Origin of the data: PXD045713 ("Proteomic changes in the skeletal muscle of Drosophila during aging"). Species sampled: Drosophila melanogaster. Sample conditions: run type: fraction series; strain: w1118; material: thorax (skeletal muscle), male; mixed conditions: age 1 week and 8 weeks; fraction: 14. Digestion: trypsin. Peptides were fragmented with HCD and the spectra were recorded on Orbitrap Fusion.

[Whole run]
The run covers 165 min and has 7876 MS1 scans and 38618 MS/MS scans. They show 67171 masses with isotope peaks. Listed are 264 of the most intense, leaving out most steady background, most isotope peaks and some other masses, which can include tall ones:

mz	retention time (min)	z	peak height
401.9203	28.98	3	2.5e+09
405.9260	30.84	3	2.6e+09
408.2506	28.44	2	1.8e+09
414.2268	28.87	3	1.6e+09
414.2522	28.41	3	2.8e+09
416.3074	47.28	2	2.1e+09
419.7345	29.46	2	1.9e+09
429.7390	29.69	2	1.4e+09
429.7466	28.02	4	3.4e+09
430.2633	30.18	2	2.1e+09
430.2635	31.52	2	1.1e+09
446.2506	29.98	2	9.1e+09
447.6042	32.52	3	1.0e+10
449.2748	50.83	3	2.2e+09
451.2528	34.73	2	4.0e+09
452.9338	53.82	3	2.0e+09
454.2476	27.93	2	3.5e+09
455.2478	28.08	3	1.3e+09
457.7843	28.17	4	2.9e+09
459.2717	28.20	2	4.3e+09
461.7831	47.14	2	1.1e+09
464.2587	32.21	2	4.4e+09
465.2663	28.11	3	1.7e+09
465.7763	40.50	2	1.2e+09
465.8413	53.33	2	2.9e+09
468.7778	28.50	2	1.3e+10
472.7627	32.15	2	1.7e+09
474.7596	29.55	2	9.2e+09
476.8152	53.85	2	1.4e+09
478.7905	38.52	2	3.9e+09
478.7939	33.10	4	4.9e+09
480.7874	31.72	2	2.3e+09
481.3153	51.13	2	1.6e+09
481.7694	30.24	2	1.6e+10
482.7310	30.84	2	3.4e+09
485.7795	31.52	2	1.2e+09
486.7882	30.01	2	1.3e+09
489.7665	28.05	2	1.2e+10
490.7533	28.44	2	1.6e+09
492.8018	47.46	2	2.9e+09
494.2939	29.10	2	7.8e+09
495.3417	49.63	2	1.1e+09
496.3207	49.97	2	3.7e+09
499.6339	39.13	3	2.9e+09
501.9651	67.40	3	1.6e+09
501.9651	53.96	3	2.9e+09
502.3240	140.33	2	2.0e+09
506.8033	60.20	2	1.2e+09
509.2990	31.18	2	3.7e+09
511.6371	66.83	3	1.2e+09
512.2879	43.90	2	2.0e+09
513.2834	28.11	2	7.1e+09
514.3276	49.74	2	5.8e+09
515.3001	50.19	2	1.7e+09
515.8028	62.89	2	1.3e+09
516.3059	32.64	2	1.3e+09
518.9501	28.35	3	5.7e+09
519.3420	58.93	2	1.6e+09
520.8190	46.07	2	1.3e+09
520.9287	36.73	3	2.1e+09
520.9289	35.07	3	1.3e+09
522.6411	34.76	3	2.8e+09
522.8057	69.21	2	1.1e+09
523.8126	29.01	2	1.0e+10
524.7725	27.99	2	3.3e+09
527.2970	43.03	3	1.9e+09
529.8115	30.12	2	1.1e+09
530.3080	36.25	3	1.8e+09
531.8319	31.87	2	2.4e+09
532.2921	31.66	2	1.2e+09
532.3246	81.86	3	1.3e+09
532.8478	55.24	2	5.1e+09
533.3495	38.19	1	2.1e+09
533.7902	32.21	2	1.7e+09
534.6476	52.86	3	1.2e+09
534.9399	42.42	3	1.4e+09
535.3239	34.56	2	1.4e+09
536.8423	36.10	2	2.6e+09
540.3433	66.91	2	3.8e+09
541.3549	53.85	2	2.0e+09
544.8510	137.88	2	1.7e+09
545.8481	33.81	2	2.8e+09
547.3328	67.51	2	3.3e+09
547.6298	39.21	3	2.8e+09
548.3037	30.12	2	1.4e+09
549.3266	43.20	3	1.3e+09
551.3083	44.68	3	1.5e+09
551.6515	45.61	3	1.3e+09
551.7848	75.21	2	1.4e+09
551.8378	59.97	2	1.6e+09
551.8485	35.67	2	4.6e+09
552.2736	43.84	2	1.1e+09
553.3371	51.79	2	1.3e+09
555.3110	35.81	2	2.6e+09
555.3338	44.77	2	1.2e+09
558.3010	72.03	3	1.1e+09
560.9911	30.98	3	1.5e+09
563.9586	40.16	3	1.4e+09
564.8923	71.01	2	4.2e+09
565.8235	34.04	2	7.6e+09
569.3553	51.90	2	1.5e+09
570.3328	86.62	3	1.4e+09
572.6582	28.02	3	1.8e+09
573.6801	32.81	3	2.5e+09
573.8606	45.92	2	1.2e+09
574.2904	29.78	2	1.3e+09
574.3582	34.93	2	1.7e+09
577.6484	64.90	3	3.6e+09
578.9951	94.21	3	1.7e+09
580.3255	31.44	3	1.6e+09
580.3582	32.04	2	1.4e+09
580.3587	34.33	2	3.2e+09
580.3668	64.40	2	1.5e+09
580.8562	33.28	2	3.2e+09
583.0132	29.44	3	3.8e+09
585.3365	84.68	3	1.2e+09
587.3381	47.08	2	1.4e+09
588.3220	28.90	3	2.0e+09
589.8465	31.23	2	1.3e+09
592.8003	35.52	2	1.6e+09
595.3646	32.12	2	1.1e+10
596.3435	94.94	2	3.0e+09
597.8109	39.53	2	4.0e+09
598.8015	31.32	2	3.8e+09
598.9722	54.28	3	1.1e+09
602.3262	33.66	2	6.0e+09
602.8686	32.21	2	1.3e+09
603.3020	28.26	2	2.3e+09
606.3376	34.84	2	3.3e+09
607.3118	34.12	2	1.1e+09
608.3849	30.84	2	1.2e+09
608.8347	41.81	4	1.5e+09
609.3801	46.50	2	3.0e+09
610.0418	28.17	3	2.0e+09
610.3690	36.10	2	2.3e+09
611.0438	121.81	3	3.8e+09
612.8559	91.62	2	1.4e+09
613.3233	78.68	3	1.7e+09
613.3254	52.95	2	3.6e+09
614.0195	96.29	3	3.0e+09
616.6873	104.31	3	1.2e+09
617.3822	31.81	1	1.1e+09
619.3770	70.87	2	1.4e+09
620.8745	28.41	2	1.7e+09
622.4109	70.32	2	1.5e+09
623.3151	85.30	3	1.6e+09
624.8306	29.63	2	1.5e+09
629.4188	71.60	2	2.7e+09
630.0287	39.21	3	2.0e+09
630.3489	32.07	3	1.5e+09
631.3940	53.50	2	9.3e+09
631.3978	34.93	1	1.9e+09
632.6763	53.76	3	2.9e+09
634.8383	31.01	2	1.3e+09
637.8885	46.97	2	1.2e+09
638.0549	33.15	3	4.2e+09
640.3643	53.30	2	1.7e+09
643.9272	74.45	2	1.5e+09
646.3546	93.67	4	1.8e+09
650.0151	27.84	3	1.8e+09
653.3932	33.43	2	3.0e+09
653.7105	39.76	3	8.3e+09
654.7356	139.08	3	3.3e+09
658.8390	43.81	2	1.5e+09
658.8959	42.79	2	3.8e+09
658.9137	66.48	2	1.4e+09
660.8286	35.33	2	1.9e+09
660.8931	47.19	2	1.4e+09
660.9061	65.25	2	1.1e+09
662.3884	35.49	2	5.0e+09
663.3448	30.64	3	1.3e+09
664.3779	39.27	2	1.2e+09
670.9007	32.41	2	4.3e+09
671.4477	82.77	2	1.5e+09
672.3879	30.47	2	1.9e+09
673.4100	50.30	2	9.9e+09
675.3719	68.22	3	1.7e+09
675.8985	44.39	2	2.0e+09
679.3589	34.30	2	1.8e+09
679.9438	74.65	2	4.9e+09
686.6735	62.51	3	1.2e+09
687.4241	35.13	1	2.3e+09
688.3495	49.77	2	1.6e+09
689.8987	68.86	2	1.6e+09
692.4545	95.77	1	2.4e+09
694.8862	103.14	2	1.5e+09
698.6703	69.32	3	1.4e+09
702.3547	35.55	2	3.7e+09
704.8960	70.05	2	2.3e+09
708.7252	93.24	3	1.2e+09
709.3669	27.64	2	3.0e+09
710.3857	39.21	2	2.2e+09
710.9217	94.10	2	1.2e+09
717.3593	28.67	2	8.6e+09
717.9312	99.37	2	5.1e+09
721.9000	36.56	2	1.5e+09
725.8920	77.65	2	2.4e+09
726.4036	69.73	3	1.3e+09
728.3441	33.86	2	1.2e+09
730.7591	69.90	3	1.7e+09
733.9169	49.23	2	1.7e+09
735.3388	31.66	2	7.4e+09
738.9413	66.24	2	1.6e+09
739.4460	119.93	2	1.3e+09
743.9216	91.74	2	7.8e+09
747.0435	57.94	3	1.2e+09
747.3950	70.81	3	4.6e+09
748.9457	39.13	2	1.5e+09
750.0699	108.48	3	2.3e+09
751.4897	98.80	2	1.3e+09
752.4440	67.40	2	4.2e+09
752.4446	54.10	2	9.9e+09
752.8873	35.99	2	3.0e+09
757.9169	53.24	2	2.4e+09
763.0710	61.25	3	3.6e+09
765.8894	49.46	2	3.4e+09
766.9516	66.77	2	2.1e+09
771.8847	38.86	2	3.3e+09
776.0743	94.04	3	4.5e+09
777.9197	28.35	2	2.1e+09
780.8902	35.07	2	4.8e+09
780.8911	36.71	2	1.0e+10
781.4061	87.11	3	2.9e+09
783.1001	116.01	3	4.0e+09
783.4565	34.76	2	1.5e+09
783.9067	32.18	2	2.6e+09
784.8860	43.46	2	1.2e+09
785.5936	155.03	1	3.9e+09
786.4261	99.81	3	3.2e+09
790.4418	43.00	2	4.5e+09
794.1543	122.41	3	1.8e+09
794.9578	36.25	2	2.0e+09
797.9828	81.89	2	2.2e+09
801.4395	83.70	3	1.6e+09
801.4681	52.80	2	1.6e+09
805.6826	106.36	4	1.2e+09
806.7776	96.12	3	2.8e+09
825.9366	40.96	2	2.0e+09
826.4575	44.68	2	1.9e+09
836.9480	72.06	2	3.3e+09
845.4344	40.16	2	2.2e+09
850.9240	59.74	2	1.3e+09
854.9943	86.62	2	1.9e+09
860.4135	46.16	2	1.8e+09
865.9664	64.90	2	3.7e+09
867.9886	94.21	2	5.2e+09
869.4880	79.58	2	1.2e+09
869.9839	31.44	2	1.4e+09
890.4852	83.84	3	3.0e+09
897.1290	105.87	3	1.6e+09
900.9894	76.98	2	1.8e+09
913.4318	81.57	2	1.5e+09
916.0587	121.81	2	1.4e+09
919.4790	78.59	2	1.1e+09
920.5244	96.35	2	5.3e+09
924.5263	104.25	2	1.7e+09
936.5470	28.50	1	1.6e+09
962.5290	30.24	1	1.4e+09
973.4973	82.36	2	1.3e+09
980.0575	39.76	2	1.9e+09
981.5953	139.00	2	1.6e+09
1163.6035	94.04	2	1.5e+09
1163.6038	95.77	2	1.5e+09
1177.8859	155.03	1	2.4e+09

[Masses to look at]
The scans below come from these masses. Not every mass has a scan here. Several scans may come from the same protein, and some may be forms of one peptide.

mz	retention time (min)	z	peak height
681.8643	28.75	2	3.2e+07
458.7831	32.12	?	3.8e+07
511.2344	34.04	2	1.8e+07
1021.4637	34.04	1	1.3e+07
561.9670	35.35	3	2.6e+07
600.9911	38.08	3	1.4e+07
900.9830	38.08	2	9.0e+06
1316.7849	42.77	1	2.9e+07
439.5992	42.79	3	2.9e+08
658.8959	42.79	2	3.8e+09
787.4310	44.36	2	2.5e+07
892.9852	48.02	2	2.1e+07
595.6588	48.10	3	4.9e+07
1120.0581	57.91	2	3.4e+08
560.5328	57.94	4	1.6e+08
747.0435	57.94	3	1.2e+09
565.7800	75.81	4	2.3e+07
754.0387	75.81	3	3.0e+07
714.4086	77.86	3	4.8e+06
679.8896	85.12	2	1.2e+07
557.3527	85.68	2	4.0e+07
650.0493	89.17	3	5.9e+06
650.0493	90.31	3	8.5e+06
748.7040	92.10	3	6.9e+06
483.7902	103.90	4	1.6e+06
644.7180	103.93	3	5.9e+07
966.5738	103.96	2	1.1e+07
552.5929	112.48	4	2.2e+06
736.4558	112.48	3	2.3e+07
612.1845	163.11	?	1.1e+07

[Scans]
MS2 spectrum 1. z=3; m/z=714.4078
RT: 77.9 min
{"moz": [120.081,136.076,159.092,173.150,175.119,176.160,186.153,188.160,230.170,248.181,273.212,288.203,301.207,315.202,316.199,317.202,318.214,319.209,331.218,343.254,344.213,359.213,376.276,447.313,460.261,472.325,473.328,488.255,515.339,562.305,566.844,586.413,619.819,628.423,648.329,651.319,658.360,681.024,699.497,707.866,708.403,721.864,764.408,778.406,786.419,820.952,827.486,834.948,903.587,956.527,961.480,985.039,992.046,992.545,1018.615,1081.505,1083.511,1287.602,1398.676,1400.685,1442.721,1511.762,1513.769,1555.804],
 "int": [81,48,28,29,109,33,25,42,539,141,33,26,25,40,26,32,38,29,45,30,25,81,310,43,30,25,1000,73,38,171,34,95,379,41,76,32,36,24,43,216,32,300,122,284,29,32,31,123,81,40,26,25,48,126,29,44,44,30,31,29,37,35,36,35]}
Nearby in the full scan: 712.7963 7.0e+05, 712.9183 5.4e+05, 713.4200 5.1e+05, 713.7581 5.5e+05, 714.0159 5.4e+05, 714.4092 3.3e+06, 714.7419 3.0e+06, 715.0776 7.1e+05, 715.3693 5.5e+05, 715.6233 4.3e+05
Call: (tmt)-EEYK(tmt)DDGFLIPK(tmt) - 99%
Protein: Something that sticks like glue, isoform A (snama, Q9XZ21)
Fragment matches:
Imm-F 120.081
Imm-Y 136.076
whole tag 230.170
a_1 331.218
b_1 359.213
y_1 376.276
a_2 460.261
y_2 473.328
b_2 488.255
b_5++ 562.305
y_3 586.413
b_6++ 619.819
b_7++ 648.329
b_3 651.319
y_4 699.497
p-H2O+++ 708.403
b_8++ 721.864
b_9++ 778.406
y_10++ 827.486
b_10++ 834.948
y_6 903.587
y_7 1018.615
b_8 1442.721
b_9 1555.804

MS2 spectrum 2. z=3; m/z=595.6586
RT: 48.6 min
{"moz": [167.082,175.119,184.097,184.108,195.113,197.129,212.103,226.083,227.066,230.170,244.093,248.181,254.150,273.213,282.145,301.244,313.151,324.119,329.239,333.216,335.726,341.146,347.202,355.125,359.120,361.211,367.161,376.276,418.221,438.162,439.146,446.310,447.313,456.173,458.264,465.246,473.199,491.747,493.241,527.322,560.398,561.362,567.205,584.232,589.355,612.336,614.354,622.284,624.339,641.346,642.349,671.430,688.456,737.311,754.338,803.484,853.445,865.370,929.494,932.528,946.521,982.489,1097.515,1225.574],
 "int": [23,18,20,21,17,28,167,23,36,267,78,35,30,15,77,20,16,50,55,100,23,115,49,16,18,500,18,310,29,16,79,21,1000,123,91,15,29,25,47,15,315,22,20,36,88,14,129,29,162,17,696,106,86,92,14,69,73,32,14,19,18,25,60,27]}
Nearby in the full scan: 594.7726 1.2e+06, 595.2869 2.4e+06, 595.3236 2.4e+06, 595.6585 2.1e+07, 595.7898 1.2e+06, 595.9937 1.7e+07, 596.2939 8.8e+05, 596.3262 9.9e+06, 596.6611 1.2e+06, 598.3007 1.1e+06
Call: (tmt)-MPPSPNEDQIAK(tmt) - 99%
Protein: GEO08987p1 (Dmel\CG5323, Q7JVK8)
Fragment matches:
int. PN-CO 184.108
int. PP 195.113
int. PN 212.103
int. NE-H2O 226.083
whole tag 230.170
int. NE 244.093
int. PPS 282.145
a_1 333.216
int. PNE 341.146
int. NED 359.120
b_1 361.211
y_1 376.276
y_2 447.313
int. PNED 456.173
b_2 458.264
int. PPSPN 493.241
a_3 527.322
y_3 560.398
int. PNEDQ 584.232
a_4 614.354
int. PPSPNE 622.284
b_4-H2O 624.339
b_4 642.349
y_4-NH3 671.430
y_4 688.456
y_5 803.484
b_6 853.445
y_6 932.528
b_7 982.489
b_8 1097.515
b_9 1225.574

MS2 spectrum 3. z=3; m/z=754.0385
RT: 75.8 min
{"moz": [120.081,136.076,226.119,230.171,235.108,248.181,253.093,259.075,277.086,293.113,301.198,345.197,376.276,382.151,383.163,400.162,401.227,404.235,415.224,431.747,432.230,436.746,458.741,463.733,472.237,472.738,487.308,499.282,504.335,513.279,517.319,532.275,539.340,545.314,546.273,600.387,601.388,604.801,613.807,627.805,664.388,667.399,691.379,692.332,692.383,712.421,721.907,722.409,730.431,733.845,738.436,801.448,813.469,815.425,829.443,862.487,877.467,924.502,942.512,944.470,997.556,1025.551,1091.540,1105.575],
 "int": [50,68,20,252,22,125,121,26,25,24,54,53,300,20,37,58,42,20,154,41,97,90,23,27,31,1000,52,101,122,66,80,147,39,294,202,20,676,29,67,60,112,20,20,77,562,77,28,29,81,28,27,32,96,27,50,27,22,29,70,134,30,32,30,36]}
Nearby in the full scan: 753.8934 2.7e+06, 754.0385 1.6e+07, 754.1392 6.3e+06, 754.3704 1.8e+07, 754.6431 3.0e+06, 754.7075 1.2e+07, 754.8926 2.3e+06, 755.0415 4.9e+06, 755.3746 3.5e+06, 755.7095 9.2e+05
Call: (tmt)-DSLFHDFYEM(ox)EPQK(tmt) - 99%
Protein: Glycogen phosphorylase (Glyp, Q9XTL9)
Fragment matches:
Imm-F 120.081
Imm-Y 136.076
int. PQ 226.119
whole tag 230.171
int. HD 253.093
int. EM(ox)-H2O 259.075
int. EM(ox) 277.086
int. YE 293.113
y_3++ 301.198
b_1 345.197
y_1 376.276
int. FHD 400.162
a_2 404.235
b_5++ 415.224
b_2 432.230
b_6-H2O++ 463.733
b_6++ 472.738
y_2-NH3 487.308
y_2 504.335
a_3 517.319
b_3 545.314
b_7++ 546.273
y_3 601.388
b_8++ 627.805
a_4 664.388
b_9++ 692.332
b_4 692.383
y_4-H2O 712.421
y_4 730.431
a_5 801.448
y_5-CH4SO 813.469
b_5 829.443
y_5 877.467
y_6-CH4SO 942.512
b_6 944.470
b_7 1091.540
y_7-CH4SO 1105.575

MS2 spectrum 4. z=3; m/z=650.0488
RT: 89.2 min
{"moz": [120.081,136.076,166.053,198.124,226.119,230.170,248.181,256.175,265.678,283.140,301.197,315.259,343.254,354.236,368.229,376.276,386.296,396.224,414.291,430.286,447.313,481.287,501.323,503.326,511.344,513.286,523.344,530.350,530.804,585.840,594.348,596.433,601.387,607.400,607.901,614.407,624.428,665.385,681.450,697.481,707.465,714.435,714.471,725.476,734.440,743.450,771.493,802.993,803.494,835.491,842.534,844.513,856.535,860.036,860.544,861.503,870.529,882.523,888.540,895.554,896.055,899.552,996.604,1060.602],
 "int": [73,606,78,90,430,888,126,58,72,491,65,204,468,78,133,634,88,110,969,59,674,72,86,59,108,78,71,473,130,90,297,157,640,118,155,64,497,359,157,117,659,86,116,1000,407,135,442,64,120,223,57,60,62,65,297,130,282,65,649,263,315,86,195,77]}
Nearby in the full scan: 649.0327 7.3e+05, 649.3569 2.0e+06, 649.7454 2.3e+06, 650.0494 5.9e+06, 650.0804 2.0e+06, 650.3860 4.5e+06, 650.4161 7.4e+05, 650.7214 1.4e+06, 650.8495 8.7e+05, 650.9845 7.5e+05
Call: (tmt)-LAPITYPQGLAM(ox)AK(tmt) - 99%
Protein: Ras-related protein Rac1 (Rac1, P40792)
Fragment matches:
Imm-Y 136.076
int. PQ-CO 198.124
int. PQ 226.119
whole tag 230.170
int. PQG 283.140
a_1 315.259
b_1 343.254
y_1 376.276
a_2 386.296
int. PQGL 396.224
b_2 414.291
y_2-NH3 430.286
y_2 447.313
b_3 511.344
y_3-CH4SO 530.350
y_8++ 530.804
y_3 594.348
a_4 596.433
y_4-CH4SO 601.387
b_4 624.428
y_4 665.385
a_5 697.481
b_5-H2O 707.465
y_5-CH4SO 714.471
b_5 725.476
y_6-CH4SO 771.493
y_6 835.491
a_6 860.544
b_6-H2O 870.529
b_6 888.540
y_7-CH4SO 899.552
y_8-CH4SO 996.604
y_8 1060.602
Probable second peptide in the scan: (tmt)-ISALELK(tmt)PNFK(tmt)/3 at m/z 649.75, with b_3 501.323, y_2 523.344, b_4 614.407, y_4 734.440, b_5 743.450, b_6 856.535

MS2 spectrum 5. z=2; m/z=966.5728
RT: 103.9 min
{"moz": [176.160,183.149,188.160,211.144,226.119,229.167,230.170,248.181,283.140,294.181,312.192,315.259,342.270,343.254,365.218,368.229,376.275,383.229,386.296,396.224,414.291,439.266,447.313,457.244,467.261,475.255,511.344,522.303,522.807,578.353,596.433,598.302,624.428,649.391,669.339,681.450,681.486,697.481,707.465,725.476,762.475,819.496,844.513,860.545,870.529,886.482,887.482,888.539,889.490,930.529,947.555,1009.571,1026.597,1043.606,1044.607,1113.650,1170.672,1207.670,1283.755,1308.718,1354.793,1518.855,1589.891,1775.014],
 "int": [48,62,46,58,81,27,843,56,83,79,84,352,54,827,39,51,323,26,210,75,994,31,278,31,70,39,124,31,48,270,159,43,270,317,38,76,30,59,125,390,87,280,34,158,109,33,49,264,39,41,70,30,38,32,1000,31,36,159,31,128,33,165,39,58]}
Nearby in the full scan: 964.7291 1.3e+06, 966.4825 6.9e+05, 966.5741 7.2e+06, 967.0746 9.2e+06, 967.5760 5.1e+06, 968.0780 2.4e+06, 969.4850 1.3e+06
Against scan 4, this peptide measures about 15.99 Da lighter. The peaks in common include that scan's b_1, b_2, b_3, b_4, b_5, b_6, y_1 and y_2. Shifted by that mass, divided by the ion's charge: scan 4's y_3 to 578.353, y_4 to 649.391, y_6 to 819.496, y_8 to 1044.607, y_8++ to 522.807.
Call: (tmt)-LAPITYPQGLAMAK(tmt) - 99%
Protein: Ras-related protein Rac1 (Rac1, P40792)
Fragment matches:
int. PI-CO 183.149
int. PI 211.144
int. PQ 226.119
whole tag 230.170
int. PQG 283.140
int. PIT-H2O 294.181
int. PIT 312.192
a_1 315.259
b_1 343.254
y_1 376.275
int. APIT 383.229
a_2 386.296
int. PQGL 396.224
b_2 414.291
y_2 447.313
int. PQGLA 467.261
int. PITY 475.255
b_3 511.344
y_8++ 522.807
y_3 578.353
a_4 596.433
int. PQGLAM 598.302
b_4 624.428
y_4 649.391
a_5 697.481
b_5-H2O 707.465
b_5 725.476
y_5 762.475
y_6 819.496
a_6 860.545
b_6-H2O 870.529
b_6 888.539
y_7-NH3 930.529
y_7 947.555
y_8 1044.607
b_8 1113.650
b_9 1170.672
y_9 1207.670
b_10 1283.755
y_10 1308.718
b_11 1354.793
y_12 1518.855
y_13 1589.891

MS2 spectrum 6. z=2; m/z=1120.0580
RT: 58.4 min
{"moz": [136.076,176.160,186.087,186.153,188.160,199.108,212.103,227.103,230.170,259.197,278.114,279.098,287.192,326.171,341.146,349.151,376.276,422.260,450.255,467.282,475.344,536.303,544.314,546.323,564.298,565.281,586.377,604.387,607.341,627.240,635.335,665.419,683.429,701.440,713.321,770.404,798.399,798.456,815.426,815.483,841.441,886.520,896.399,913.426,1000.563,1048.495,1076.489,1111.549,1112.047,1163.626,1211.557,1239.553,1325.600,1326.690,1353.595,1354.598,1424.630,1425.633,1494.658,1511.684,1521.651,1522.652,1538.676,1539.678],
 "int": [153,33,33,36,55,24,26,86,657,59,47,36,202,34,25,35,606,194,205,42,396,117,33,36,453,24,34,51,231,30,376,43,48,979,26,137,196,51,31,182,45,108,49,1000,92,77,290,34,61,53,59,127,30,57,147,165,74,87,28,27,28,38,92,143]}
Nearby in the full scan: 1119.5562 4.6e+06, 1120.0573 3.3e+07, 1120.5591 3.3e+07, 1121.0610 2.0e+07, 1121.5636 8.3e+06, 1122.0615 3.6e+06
Call: (tmt)-GYNAYDYYNANPEVK(tmt) - 99%
Protein: Glycogen phosphorylase (Glyp, Q9XTL9)
Fragment matches:
Imm-Y 136.076
int. NA 186.087
int. PE-CO 199.108
int. NP 212.103
int. PE 227.103
whole tag 230.170
a_1 259.197
int. YN 278.114
int. YD 279.098
b_1 287.192
int. PEV 326.171
int. NPE 341.146
int. YNA 349.151
y_1 376.276
a_2 422.260
b_2 450.255
y_2 475.344
a_3 536.303
b_3 564.298
y_3-H2O 586.377
y_3 604.387
a_4 607.341
b_4 635.335
y_4-H2O 683.429
y_4 701.440
a_5 770.404
b_5 798.399
y_5-NH3 798.456
y_5 815.483
y_6 886.520
b_6-NH3 896.399
b_6 913.426
y_7 1000.563
a_7 1048.495
b_7 1076.489
p-NH3++ 1111.549
p-NH3++ M+1 1112.047
y_8 1163.626
a_8 1211.557
b_8 1239.553
a_9 1325.600
y_9 1326.690
b_9 1353.595
b_9 M+1 1354.598
b_10 1424.630
b_10 M+1 1425.633
b_11-NH3 1521.651
b_11-NH3 M+1 1522.652
b_11 1538.676
b_11 M+1 1539.678

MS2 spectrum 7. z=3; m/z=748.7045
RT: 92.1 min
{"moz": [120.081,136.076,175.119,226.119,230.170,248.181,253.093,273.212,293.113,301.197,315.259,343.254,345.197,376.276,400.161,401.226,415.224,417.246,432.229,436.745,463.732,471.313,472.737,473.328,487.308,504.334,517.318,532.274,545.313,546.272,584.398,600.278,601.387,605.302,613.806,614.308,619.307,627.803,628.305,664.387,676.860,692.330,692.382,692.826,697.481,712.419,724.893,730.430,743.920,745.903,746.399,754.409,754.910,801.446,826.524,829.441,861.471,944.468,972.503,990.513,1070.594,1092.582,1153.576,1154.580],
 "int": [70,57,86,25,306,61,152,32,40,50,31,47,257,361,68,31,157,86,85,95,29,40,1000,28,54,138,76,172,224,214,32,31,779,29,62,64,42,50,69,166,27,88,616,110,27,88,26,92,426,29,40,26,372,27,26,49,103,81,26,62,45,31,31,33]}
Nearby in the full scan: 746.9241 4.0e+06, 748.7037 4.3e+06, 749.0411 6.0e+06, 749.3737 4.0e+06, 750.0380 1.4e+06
Relative to scan 3, this peptide measures about 16.00 Da lighter. Shared peaks include scan 3's b_7++, b_8++, b_9++, y_1, y_2, y_3, y_3++ and y_4. Moved by the same mass: scan 3's y_5 to 861.471.
Call: (tmt)-DSLFHDFYEMEPQK(tmt) - 99%
Protein: Glycogen phosphorylase (Glyp, Q9XTL9)
Fragment matches:
Imm-F 120.081
Imm-Y 136.076
int. PQ 226.119
whole tag 230.170
int. HD 253.093
int. YE 293.113
y_3++ 301.197
b_1 345.197
y_1 376.276
int. FHD 400.161
b_5++ 415.224
b_2 432.229
b_6-H2O++ 463.732
b_6++ 472.737
y_2-NH3 487.308
y_2 504.334
a_3 517.318
b_3 545.313
b_7++ 546.272
y_3 601.387
b_8++ 627.803
b_8++ M+1 628.305
a_4 664.387
b_9++ 692.330
b_4 692.382
b_9++ M+1 692.826
y_4-H2O 712.419
y_4 730.430
a_5 801.446
b_5 829.441
y_5 861.471
b_6 944.468
y_6-H2O 972.503
y_6 990.513
y_7 1153.576
y_7 M+1 1154.580

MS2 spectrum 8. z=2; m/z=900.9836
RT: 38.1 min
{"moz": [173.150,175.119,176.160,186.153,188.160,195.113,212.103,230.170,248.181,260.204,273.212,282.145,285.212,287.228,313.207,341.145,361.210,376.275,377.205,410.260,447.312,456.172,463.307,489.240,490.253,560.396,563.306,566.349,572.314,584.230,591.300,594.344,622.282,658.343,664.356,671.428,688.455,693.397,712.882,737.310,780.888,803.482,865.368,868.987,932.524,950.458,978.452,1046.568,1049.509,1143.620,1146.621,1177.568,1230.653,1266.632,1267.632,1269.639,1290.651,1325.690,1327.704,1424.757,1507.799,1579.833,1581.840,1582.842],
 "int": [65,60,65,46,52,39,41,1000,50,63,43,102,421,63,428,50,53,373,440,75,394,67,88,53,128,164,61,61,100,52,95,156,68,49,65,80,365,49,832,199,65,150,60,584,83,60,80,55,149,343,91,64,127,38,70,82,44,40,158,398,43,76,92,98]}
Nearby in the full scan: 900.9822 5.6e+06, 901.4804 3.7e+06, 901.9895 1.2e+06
Against scan 2, this peptide measures about 16.00 Da heavier. Recurring here: scan 2's y_1, y_2, y_3, y_4, y_5 and y_6. Shifted by that mass: that scan's b_1 to 377.205, b_4 to 658.343.
Call: (tmt)-M(ox)PPSPNEDQIAK(tmt) - 99%
Protein: GEO08987p1 (Dmel\CG5323, Q7JVK8)
Fragment matches:
int. PP 195.113
int. PN 212.103
whole tag 230.170
int. PPS 282.145
int. PNE 341.145
y_1 376.275
b_1 377.205
b_2-CH4SO 410.260
y_2 447.312
int. PNED 456.172
y_3 560.396
y_8-H2O++ 563.306
y_8++ 572.314
int. PNEDQ 584.230
b_4-CH4SO 594.344
int. PPSPNE 622.282
b_4 658.343
y_10++ 664.356
y_4-NH3 671.428
y_4 688.455
y_11++ 712.882
y_5 803.482
p-CH4SO++ 868.987
y_6 932.524
y_7 1046.568
b_8-CH4SO 1049.509
y_8 1143.620
b_9-CH4SO 1177.568
y_9 1230.653
b_10-CH4SO 1290.651
y_10 1327.704
y_11 1424.757

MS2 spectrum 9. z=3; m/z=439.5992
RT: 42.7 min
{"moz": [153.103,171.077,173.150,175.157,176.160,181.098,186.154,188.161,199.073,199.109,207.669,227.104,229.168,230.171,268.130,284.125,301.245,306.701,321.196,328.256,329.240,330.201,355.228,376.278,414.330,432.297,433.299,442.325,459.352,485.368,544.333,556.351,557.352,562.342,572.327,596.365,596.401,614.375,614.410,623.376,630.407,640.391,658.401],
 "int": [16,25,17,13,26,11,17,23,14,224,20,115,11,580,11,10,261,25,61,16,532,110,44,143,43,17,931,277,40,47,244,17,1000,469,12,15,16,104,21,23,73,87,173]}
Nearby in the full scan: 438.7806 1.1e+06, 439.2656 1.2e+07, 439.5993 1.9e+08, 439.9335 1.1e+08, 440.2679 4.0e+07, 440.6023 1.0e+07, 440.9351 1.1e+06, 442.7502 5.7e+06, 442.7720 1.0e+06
Call: (tmt)-VIDTPEGK(tmt) - 99%
Protein: Glycogen phosphorylase (Glyp, Q9XTL9)
Fragment matches:
int. TP-H2O 181.098
int. TP 199.109
int. PE 227.104
whole tag 230.171
int. PEG 284.125
a_1 301.245
y_4-H2O++ 321.196
b_1 329.240
y_4++ 330.201
y_1 376.278
a_2 414.330
y_2 433.299
b_2 442.325
y_3-H2O 544.333
b_3 557.352
y_3 562.342
a_4 630.407
b_4-H2O 640.391
b_4 658.401

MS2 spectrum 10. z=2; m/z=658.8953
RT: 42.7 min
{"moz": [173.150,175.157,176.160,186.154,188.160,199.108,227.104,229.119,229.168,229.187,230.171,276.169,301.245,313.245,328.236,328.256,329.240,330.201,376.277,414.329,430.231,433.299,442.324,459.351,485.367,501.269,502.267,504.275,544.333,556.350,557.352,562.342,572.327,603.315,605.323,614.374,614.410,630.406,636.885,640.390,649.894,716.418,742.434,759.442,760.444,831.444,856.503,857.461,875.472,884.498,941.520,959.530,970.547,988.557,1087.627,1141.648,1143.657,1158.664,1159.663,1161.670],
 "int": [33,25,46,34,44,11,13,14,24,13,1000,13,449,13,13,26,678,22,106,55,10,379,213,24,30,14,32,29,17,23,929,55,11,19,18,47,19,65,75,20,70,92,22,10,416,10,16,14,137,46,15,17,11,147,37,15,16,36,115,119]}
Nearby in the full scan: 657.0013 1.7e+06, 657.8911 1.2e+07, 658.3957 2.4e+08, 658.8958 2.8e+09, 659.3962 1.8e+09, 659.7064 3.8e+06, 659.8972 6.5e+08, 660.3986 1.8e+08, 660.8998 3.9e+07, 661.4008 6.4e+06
The same neutral mass as scan 9, in a different charge state and at about the same time. Shared peaks include that scan's b_1, b_2, b_3, y_1, y_2, y_3 and y_4++.
Call: (tmt)-VIDTPEGK(tmt) - 99%
Protein: Glycogen phosphorylase (Glyp, Q9XTL9)
Fragment matches:
int. TP 199.108
int. PE 227.104
int. ID 229.119
whole tag 230.171
a_1 301.245
b_1 329.240
y_4++ 330.201
y_1 376.277
a_2 414.329
y_2 433.299
b_2 442.324
y_3-H2O 544.333
b_3 557.352
y_3 562.342
b_4-H2O 640.390
p-H2O++ 649.894
y_5-H2O 742.434
y_5 760.444
a_6 856.503
y_6-H2O 857.461
y_6 875.472
b_6 884.498
b_7 941.520
y_7-H2O 970.547
y_7 988.557

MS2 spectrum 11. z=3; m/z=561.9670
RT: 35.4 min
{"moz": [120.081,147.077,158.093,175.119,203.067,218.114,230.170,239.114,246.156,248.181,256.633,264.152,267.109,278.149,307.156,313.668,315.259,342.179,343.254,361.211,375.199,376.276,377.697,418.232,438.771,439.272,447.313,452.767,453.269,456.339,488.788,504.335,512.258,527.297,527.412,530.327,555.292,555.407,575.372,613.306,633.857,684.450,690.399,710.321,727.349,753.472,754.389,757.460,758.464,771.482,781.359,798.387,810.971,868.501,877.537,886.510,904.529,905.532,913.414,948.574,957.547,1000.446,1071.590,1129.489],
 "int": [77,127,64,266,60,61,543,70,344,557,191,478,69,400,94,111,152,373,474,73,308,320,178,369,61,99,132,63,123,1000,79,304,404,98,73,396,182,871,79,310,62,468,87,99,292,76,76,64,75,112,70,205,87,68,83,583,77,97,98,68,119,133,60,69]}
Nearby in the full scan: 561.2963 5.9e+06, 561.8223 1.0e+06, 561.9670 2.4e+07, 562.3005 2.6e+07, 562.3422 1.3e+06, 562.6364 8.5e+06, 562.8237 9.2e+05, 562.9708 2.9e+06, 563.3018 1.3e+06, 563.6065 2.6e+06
Call: (tmt)-ILVESDANTHEAR - 99%
Protein: Uracil phosphoribosyltransferase homolog (kri, M9PHI7)
Fragment matches:
y_1-NH3 158.093
y_1 175.119
int. SD 203.067
whole tag 230.170
int. TH 239.114
y_2 246.156
y_4++ 256.633
int. HE 267.109
y_5++ 307.156
a_1 315.259
b_1 343.254
y_3 375.199
b_2 456.339
y_4 512.258
a_3 527.412
b_3 555.407
y_5 613.306
b_4 684.450
y_6-NH3 710.321
y_6 727.349
b_5-H2O 753.472
b_5 771.482
y_7-NH3 781.359
y_7 798.387
b_6-H2O 868.501
b_6 886.510
y_8 913.414
b_7 957.547
y_9 1000.446
b_8 1071.590
y_10 1129.489

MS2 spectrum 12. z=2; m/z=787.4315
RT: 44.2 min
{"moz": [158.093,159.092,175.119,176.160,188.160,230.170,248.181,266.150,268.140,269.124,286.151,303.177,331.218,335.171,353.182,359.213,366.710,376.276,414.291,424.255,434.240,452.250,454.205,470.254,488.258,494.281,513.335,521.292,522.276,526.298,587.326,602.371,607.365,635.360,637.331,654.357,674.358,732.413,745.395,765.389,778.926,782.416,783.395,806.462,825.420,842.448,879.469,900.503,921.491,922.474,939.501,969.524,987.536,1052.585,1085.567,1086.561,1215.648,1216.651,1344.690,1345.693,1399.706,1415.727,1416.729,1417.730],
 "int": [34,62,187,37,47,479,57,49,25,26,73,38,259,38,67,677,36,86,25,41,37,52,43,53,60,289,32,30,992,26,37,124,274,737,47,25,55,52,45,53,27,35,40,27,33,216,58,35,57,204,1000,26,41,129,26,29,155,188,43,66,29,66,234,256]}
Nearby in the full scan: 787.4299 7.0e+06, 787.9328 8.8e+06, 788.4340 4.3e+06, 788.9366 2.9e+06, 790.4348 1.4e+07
Call: (tmt)-EYLPPASVGQQR - 99%
Protein: MIP08801p (CG14607-RA, C0PVA5)
Fragment matches:
y_1-NH3 158.093
y_1 175.119
whole tag 230.170
int. PPA 266.150
y_2-NH3 286.151
y_2 303.177
a_1 331.218
int. PPAS 353.182
b_1 359.213
int. PPASV 452.250
y_9++ 470.254
y_4 488.258
a_2 494.281
b_2 522.276
y_5 587.326
a_3 607.365
b_3 635.360
y_6 674.358
b_4 732.413
y_7 745.395
y_8-NH3 825.420
y_8 842.448
b_6 900.503
y_9-H2O 921.491
y_9-NH3 922.474
y_9 939.501
b_7-H2O 969.524
b_7 987.536
y_10 1052.585
y_11 1215.648
y_11 M+1 1216.651

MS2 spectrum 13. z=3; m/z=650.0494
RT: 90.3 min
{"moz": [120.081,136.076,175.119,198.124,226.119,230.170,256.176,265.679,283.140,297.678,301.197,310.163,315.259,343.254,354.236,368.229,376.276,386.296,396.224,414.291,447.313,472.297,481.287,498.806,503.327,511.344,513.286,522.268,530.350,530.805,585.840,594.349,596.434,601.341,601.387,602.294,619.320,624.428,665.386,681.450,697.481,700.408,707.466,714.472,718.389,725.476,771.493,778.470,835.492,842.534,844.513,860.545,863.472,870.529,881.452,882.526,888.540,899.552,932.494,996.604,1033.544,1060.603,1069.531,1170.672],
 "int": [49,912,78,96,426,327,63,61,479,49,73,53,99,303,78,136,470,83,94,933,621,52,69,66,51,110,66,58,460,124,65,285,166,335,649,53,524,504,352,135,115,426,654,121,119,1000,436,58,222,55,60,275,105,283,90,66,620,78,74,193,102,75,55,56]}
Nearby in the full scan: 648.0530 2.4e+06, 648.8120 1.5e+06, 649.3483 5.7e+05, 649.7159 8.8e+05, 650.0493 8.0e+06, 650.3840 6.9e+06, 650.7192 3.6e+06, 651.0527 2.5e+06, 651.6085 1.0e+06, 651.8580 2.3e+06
The same precursor as scan 4. Shared peaks include that scan's b_6, y_1, y_2, y_3, y_4, y_6, y_8 and y_8++.
Call: (tmt)-LAPITYPQGLAM(ox)AK(tmt) - 99%
Protein: Ras-related protein Rac1 (Rac1, P40792)
Fragment matches:
Imm-Y 136.076
int. PQ-CO 198.124
int. PQ 226.119
whole tag 230.170
y_3-CH4SO++ 265.679
int. PQG 283.140
y_3++ 297.678
a_1 315.259
b_1 343.254
y_1 376.276
a_2 386.296
int. PQGL 396.224
b_2 414.291
y_2 447.313
y_8-CH4SO++ 498.806
b_3 511.344
y_3-CH4SO 530.350
y_8++ 530.805
y_3 594.349
a_4 596.434
y_4-CH4SO 601.387
b_4 624.428
y_4 665.386
a_5 697.481
b_5-H2O 707.466
y_5-CH4SO 714.472
b_5 725.476
y_6-CH4SO 771.493
y_5 778.470
y_6 835.492
a_6 860.545
b_6-H2O 870.529
b_6 888.540
y_7-CH4SO 899.552
y_8-CH4SO 996.604
y_8 1060.603
b_9 1170.672

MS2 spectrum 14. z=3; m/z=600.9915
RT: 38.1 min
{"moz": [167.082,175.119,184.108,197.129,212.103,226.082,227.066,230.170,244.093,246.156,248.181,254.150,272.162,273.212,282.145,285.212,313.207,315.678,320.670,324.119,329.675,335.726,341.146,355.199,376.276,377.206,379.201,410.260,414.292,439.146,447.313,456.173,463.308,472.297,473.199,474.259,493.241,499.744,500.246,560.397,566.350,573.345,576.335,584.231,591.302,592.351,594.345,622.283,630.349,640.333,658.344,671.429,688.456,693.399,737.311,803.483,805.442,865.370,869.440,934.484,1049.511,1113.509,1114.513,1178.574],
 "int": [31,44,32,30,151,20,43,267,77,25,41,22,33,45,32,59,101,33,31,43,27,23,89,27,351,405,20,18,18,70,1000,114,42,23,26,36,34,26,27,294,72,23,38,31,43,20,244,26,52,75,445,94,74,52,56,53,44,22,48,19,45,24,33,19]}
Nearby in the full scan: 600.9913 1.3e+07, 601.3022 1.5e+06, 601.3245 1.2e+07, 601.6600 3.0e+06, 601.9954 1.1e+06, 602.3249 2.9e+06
Same neutral mass as scan 8, at another charge and at about the same time. Recurring here: scan 8's b_1, b_4, y_1, y_2, y_3, y_4 and y_5.
Call: (tmt)-M(ox)PPSPNEDQIAK(tmt) - 99%
Protein: GEO08987p1 (Dmel\CG5323, Q7JVK8)
Fragment matches:
int. PN-CO 184.108
int. PN 212.103
int. NE-H2O 226.082
whole tag 230.170
int. NE 244.093
int. PPS 282.145
int. PNE 341.146
y_1 376.276
b_1 377.206
int. PPSP 379.201
b_2-CH4SO 410.260
y_2 447.313
int. PNED 456.173
b_2 474.259
int. PPSPN 493.241
y_3 560.397
int. PNEDQ 584.231
b_4-CH4SO 594.345
int. PPSPNE 622.283
a_4 630.349
b_4-H2O 640.333
b_4 658.344
y_4-NH3 671.429
y_4 688.456
y_5 803.483
b_6-CH4SO 805.442
b_6 869.440
b_7-CH4SO 934.484
b_8-CH4SO 1049.511
b_8 1113.509

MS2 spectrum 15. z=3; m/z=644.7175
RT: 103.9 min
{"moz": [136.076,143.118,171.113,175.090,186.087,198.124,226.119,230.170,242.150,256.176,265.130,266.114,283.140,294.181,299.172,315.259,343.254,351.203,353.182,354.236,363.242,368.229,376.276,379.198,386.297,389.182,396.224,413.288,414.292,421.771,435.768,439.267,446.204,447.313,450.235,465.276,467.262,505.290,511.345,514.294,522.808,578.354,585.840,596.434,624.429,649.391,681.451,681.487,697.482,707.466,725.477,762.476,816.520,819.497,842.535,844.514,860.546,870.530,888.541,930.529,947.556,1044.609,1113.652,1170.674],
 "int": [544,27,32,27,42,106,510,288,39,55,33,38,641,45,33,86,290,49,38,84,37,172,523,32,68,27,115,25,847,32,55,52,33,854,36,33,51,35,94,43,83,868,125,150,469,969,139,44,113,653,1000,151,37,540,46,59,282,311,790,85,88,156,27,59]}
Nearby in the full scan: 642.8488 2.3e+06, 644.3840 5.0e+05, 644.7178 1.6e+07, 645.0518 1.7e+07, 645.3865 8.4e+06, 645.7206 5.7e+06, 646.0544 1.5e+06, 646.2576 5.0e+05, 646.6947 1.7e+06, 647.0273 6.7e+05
Same neutral mass as scan 5, in a different charge state and at about the same time. The peaks in common include that scan's y_2, y_3, y_4, y_5, y_6, y_7, y_8 and y_8++.
Call: (tmt)-LAPITYPQGLAMAK(tmt) - 99%
Protein: Ras-related protein Rac1 (Rac1, P40792)
Fragment matches:
Imm-Y 136.076
int. GL-CO 143.118
int. GL 171.113
int. QG 186.087
int. PQ-CO 198.124
int. PQ 226.119
whole tag 230.170
int. GLA 242.150
int. PQG 283.140
int. QGL 299.172
a_1 315.259
b_1 343.254
y_1 376.276
a_2 386.297
int. YPQ 389.182
int. PQGL 396.224
b_2 414.292
int. YPQG 446.204
y_2 447.313
int. PQGLA 467.262
b_3 511.345
y_8-NH3++ 514.294
y_8++ 522.808
y_3 578.354
a_4 596.434
b_4 624.429
y_4 649.391
a_5 697.482
b_5-H2O 707.466
b_5 725.477
y_5 762.476
y_6 819.497
a_6 860.546
b_6-H2O 870.530
b_6 888.541
y_7-NH3 930.529
y_7 947.556
y_8 1044.609
b_8 1113.652
b_9 1170.674

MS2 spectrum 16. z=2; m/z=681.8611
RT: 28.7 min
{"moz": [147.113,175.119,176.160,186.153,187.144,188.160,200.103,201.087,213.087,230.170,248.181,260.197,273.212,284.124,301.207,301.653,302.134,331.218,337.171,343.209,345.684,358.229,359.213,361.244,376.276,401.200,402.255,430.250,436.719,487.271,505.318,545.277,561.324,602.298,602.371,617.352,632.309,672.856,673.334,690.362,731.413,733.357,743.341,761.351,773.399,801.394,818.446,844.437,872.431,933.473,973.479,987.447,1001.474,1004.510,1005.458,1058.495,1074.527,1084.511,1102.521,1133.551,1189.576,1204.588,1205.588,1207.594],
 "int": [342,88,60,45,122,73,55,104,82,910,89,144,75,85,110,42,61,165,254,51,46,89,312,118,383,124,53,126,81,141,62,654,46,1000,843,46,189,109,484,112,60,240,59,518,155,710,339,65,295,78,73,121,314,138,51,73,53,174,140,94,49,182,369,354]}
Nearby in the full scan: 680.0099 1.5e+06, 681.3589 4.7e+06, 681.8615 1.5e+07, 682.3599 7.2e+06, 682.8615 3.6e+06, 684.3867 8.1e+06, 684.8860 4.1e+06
Call: (tmt)-EADSEPEK(tmt) - 99%
Protein: Thioredoxin-related transmembrane protein 1 (Dmel\CG5554, A0A0B4LHC9)
Fragment matches:
whole tag 230.170
a_1 331.218
b_1 359.213
y_1 376.276
a_2 402.255
b_2 430.250
y_2 505.318
b_3 545.277
y_3 602.371
b_4 632.309
p-H2O++ 672.856
y_4 731.413
a_5 733.357
b_5-H2O 743.341
b_5 761.351
y_5 818.446
y_6 933.473
b_7 987.447
y_7 1004.510

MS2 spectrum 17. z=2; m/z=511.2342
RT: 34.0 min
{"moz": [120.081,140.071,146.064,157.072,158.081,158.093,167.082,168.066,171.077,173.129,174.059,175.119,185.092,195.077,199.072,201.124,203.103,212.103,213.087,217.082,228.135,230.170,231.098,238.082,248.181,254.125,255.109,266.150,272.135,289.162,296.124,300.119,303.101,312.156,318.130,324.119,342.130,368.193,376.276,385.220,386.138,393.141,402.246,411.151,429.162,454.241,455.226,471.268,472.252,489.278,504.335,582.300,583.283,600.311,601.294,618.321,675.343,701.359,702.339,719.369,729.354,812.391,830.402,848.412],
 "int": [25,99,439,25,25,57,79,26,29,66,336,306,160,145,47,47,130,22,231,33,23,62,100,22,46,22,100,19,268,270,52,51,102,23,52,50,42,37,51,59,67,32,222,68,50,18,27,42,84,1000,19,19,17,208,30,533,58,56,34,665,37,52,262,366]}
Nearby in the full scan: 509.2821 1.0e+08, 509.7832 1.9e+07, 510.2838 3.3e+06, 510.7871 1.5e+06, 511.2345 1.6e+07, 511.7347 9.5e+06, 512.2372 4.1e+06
Call: (ac)-METESLNR - 99%
Protein: Uncharacterized protein, isoform C (Dmel\CG1607, A0A0B4KHK8)
Fragment matches:
a_1 146.064
y_1-NH3 158.093
int. SL-CO 173.129
b_1 174.059
y_1 175.119
int. ES-H2O 199.072
int. SL 201.124
int. ET-CO 203.103
int. ET-H2O 213.087
int. ES 217.082
int. LN 228.135
int. ET 231.098
y_2-NH3 272.135
y_2 289.162
int. TES-H2O 300.119
b_2 303.101
int. TES 318.130
y_3-NH3 385.220
b_3-H2O 386.138
y_3 402.246
y_4-H2O 471.268
y_4-NH3 472.252
y_4 489.278
y_5-H2O 600.311
y_5-NH3 601.294
y_5 618.321
y_6-H2O 701.359
y_6-NH3 702.339
y_6 719.369
y_7-H2O 830.402
y_7 848.412

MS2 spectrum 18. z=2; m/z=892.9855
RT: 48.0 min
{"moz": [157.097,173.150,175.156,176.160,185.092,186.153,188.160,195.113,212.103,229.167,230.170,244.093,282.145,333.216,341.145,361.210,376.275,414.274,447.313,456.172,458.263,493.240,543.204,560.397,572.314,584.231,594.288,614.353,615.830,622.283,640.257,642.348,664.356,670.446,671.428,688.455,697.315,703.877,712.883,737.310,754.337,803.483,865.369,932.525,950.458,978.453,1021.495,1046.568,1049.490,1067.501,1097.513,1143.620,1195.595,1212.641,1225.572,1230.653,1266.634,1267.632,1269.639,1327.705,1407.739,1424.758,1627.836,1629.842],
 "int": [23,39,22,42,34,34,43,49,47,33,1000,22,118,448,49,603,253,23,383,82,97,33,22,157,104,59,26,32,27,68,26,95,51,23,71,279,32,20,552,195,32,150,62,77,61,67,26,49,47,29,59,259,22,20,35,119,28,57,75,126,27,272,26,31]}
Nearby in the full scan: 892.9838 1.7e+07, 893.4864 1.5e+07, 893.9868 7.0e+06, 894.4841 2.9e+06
Same neutral mass as scan 2, at another charge. Shared peaks include that scan's b_8, b_9, y_1, y_2, y_3, y_4, y_5 and y_6.
Call: (tmt)-MPPSPNEDQIAK(tmt) - 99%
Protein: GEO08987p1 (Dmel\CG5323, Q7JVK8)
Fragment matches:
int. PS-CO 157.097
int. PS 185.092
int. PP 195.113
int. PN 212.103
whole tag 230.170
int. NE 244.093
int. PPS 282.145
a_1 333.216
int. PNE 341.145
b_1 361.210
y_1 376.275
y_2 447.313
int. PNED 456.172
b_2 458.263
int. PPSPN 493.240
y_3 560.397
y_8++ 572.314
int. PNEDQ 584.231
a_4 614.353
y_9++ 615.830
int. PPSPNE 622.283
int. PSPNED 640.257
b_4 642.348
y_10++ 664.356
y_4-H2O 670.446
y_4-NH3 671.428
y_4 688.455
int. PNEDQI 697.315
y_11-H2O++ 703.877
y_11++ 712.883
y_5 803.483
y_6 932.525
y_7 1046.568
b_8 1097.513
y_8 1143.620
y_9-H2O 1212.641
b_9 1225.572
y_9 1230.653
y_10 1327.705
y_11-NH3 1407.739
y_11 1424.758

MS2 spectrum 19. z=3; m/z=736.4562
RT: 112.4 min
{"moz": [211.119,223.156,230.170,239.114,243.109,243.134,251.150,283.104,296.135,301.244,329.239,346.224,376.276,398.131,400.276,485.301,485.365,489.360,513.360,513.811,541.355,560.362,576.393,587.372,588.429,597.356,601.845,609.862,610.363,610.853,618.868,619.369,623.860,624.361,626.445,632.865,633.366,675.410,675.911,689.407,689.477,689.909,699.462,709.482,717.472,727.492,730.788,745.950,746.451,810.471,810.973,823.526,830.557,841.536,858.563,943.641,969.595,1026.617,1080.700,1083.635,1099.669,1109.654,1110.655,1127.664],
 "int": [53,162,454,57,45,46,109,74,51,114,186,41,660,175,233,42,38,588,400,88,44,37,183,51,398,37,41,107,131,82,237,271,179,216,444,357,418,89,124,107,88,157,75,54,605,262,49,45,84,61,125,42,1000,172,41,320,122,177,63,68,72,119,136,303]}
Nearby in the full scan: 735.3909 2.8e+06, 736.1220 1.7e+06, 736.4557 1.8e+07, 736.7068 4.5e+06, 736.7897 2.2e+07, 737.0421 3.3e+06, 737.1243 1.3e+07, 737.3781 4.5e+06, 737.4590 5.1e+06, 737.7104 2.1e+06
Call: (tmt)-VALLTNQGTHIIEVLK(tmt) - 99%
Protein: Nuclear pore complex protein Nup154 (Nup154, Q9V463)
Fragment matches:
int. TH-CO 211.119
int. HI-CO 223.156
whole tag 230.170
int. TH 239.114
int. NQ 243.109
int. IE 243.134
int. HI 251.150
int. GTH 296.135
a_1 301.244
b_1 329.239
y_1 376.276
b_2 400.276
a_3 485.365
y_2 489.360
b_3 513.360
y_3 588.429
b_10-H2O++ 623.860
b_10-H2O++ M+1 624.361
b_4 626.445
b_10++ 632.865
b_10++ M+1 633.366
y_10-NH3++ 675.410
y_10-NH3++ M+1 675.911
b_11++ 689.407
b_11++ M+1 689.909
y_4-H2O 699.462
b_5-H2O 709.482
y_4 717.472
b_5 727.492
p-NH3+++ 730.788
b_12++ 745.950
b_13++ 810.471
b_6-H2O 823.526
y_5 830.557
b_6 841.536
y_6 943.641
b_7 969.595
b_8 1026.617
y_7 1080.700
a_9 1099.669
b_9-H2O 1109.654
b_9-H2O M+1 1110.655
b_9 1127.664

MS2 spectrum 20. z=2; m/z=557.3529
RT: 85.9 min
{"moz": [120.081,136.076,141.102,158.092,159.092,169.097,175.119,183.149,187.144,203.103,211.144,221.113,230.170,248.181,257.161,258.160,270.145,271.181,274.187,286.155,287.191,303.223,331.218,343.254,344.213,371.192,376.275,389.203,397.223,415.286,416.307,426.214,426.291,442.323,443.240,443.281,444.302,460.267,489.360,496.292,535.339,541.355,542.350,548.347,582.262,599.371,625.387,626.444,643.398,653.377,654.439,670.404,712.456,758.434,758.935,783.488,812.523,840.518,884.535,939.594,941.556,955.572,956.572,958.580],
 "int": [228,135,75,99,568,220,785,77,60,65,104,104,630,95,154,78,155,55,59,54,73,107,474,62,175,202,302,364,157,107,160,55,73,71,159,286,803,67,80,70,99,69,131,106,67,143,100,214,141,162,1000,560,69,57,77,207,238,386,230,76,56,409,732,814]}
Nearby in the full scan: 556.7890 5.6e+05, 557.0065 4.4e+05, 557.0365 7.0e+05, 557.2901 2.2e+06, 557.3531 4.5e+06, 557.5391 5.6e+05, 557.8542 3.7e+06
Call: (tmt)-TLPIWVR - 50%; (tmt)-TIPLWVR - 50%
The I/L forms fit the peaks equally well.
Protein: Neprilysin 5, isoform D (Nep5, Q8IMQ2)
Fragment matches (best match):
y_1-NH3 158.092
Imm-W 159.092
y_1 175.119
int. LP-CO 183.149
int. LP 211.144
whole tag 230.170
y_2-NH3 257.161
int. WV-CO 258.160
y_2 274.187
int. WV 286.155
a_1 303.223
b_1 331.218
int. PIW 397.223
a_2 416.307
b_2-H2O 426.291
y_3-NH3 443.240
b_2 444.302
y_3 460.267
int. PIWV 496.292
b_3 541.355
p-H2O++ 548.347
a_4 626.444
y_5-NH3 653.377
b_4 654.439
y_5 670.404
y_6 783.488
a_5 812.523
b_5 840.518
b_6 939.594

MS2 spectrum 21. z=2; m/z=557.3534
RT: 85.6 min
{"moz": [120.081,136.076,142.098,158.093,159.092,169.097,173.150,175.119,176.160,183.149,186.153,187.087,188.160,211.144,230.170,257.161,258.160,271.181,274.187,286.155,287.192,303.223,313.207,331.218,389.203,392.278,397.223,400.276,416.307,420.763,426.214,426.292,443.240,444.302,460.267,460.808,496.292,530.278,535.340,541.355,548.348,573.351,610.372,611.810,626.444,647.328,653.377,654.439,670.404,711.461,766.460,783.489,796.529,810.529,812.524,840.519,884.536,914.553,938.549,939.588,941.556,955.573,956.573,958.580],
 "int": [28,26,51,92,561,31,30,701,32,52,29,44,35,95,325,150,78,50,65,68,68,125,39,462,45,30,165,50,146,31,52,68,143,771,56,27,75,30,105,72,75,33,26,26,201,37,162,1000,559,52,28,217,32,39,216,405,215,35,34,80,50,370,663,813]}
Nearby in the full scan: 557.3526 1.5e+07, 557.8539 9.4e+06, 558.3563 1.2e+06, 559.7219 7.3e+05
Call: (tmt)-TLPIWVR - 50%; (tmt)-TIPLWVR - 50%
The I/L forms fit the peaks equally well.
Protein: Neprilysin 5, isoform D (Nep5, Q8IMQ2)
Fragment matches (best match):
y_1-NH3 158.093
Imm-W 159.092
y_1 175.119
int. LP-CO 183.149
int. LP 211.144
whole tag 230.170
y_2-NH3 257.161
int. WV-CO 258.160
y_2 274.187
int. WV 286.155
a_1 303.223
b_1 331.218
int. PIW 397.223
a_2 416.307
b_2-H2O 426.292
y_3-NH3 443.240
b_2 444.302
y_3 460.267
int. PIWV 496.292
b_3 541.355
p-H2O++ 548.348
y_4 573.351
a_4 626.444
y_5-NH3 653.377
b_4 654.439
y_5 670.404
y_6-NH3 766.460
y_6 783.489
a_5 812.524
b_5 840.519
b_6 939.588

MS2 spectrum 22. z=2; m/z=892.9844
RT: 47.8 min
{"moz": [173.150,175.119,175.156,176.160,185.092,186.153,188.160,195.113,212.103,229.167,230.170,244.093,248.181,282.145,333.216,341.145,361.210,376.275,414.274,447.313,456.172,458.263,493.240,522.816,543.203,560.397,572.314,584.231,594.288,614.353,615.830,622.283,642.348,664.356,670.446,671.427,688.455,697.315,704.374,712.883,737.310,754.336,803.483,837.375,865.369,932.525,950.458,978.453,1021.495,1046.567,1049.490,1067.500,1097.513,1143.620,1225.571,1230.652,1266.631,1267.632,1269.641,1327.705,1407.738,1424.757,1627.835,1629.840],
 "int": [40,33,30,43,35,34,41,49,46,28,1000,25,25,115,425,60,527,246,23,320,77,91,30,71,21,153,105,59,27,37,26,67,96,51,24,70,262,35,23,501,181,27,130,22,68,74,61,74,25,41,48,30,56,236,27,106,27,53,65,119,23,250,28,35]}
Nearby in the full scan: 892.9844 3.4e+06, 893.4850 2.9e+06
Same neutral mass as scan 2, at another charge. Shared peaks include that scan's b_8, b_9, y_1, y_2, y_3, y_4, y_5 and y_6.
Call: (tmt)-MPPSPNEDQIAK(tmt) - 99%
Protein: GEO08987p1 (Dmel\CG5323, Q7JVK8)
Fragment matches:
int. PS 185.092
int. PP 195.113
int. PN 212.103
whole tag 230.170
int. NE 244.093
int. PPS 282.145
a_1 333.216
int. PNE 341.145
b_1 361.210
y_1 376.275
y_2 447.313
int. PNED 456.172
b_2 458.263
int. PPSPN 493.240
y_3 560.397
y_8++ 572.314
int. PNEDQ 584.231
a_4 614.353
y_9++ 615.830
int. PPSPNE 622.283
b_4 642.348
y_10++ 664.356
y_4-H2O 670.446
y_4-NH3 671.427
y_4 688.455
int. PNEDQI 697.315
y_11-NH3++ 704.374
y_11++ 712.883
y_5 803.483
y_6 932.525
y_7 1046.567
b_8 1097.513
y_8 1143.620
b_9 1225.571
y_9 1230.652
y_10 1327.705
y_11-NH3 1407.738
y_11 1424.757

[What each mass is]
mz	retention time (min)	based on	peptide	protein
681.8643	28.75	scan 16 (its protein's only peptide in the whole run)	(tmt)-EADSEPEK(tmt)	Thioredoxin-related transmembrane protein 1 (A0A0B4LHC9) (rests on one peptide)
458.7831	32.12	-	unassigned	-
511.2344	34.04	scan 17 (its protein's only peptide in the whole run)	(ac)-METESLNR	Uncharacterized protein, isoform C (A0A0B4KHK8) (rests on one peptide)
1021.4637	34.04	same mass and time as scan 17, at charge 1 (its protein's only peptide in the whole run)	(ac)-METESLNR	Uncharacterized protein, isoform C (A0A0B4KHK8) (rests on one peptide)
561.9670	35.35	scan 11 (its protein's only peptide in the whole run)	(tmt)-ILVESDANTHEAR	kri (rests on one peptide)
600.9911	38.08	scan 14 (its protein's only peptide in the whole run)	(tmt)-M(ox)PPSPNEDQIAK(tmt)	GEO08987p1 (Q7JVK8) (rests on one peptide)
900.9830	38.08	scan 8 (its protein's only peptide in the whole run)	(tmt)-M(ox)PPSPNEDQIAK(tmt)	GEO08987p1 (Q7JVK8) (rests on one peptide)
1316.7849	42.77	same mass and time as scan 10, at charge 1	(tmt)-VIDTPEGK(tmt)	Glyp
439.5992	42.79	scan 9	(tmt)-VIDTPEGK(tmt)	Glyp
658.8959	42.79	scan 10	(tmt)-VIDTPEGK(tmt)	Glyp
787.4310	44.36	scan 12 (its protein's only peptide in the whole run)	(tmt)-EYLPPASVGQQR	MIP08801p (C0PVA5) (rests on one peptide)
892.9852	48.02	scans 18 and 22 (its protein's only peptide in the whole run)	(tmt)-MPPSPNEDQIAK(tmt)	GEO08987p1 (Q7JVK8) (rests on one peptide)
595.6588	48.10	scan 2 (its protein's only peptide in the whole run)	(tmt)-MPPSPNEDQIAK(tmt)	GEO08987p1 (Q7JVK8) (rests on one peptide)
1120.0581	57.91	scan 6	(tmt)-GYNAYDYYNANPEVK(tmt)	Glyp
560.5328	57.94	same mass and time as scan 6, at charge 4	(tmt)-GYNAYDYYNANPEVK(tmt)	Glyp
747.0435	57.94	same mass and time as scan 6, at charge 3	(tmt)-GYNAYDYYNANPEVK(tmt)	Glyp
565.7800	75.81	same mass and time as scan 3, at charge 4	(tmt)-DSLFHDFYEM(ox)EPQK(tmt)	Glyp
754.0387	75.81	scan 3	(tmt)-DSLFHDFYEM(ox)EPQK(tmt)	Glyp
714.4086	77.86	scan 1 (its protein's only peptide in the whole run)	(tmt)-EEYK(tmt)DDGFLIPK(tmt)	snama (rests on one peptide)
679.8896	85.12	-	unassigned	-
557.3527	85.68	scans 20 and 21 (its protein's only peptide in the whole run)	(tmt)-TLPIWVR (I or L uncertain)	Nep5 (rests on one peptide)
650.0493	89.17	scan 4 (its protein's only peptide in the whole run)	(tmt)-LAPITYPQGLAM(ox)AK(tmt)	Rac1 (rests on one peptide)
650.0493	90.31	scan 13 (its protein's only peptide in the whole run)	(tmt)-LAPITYPQGLAM(ox)AK(tmt)	Rac1 (rests on one peptide)
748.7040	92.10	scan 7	(tmt)-DSLFHDFYEMEPQK(tmt)	Glyp
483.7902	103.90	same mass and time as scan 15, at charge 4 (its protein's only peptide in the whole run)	(tmt)-LAPITYPQGLAMAK(tmt)	Rac1 (rests on one peptide)
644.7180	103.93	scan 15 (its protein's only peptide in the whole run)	(tmt)-LAPITYPQGLAMAK(tmt)	Rac1 (rests on one peptide)
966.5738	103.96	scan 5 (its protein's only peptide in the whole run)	(tmt)-LAPITYPQGLAMAK(tmt)	Rac1 (rests on one peptide)
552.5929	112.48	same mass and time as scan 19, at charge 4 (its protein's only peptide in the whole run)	(tmt)-VALLTNQGTHIIEVLK(tmt)	Nup154 (rests on one peptide)
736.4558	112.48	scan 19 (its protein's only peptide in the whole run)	(tmt)-VALLTNQGTHIIEVLK(tmt)	Nup154 (rests on one peptide)
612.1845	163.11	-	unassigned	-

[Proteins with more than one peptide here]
- Scans 3, 6, 7, 9 and 10: 3 peptides of Glycogen phosphorylase (Glyp, Q9XTL9). These scans cover residues 207-214, 466-479 and 726-740 of its 844 residues.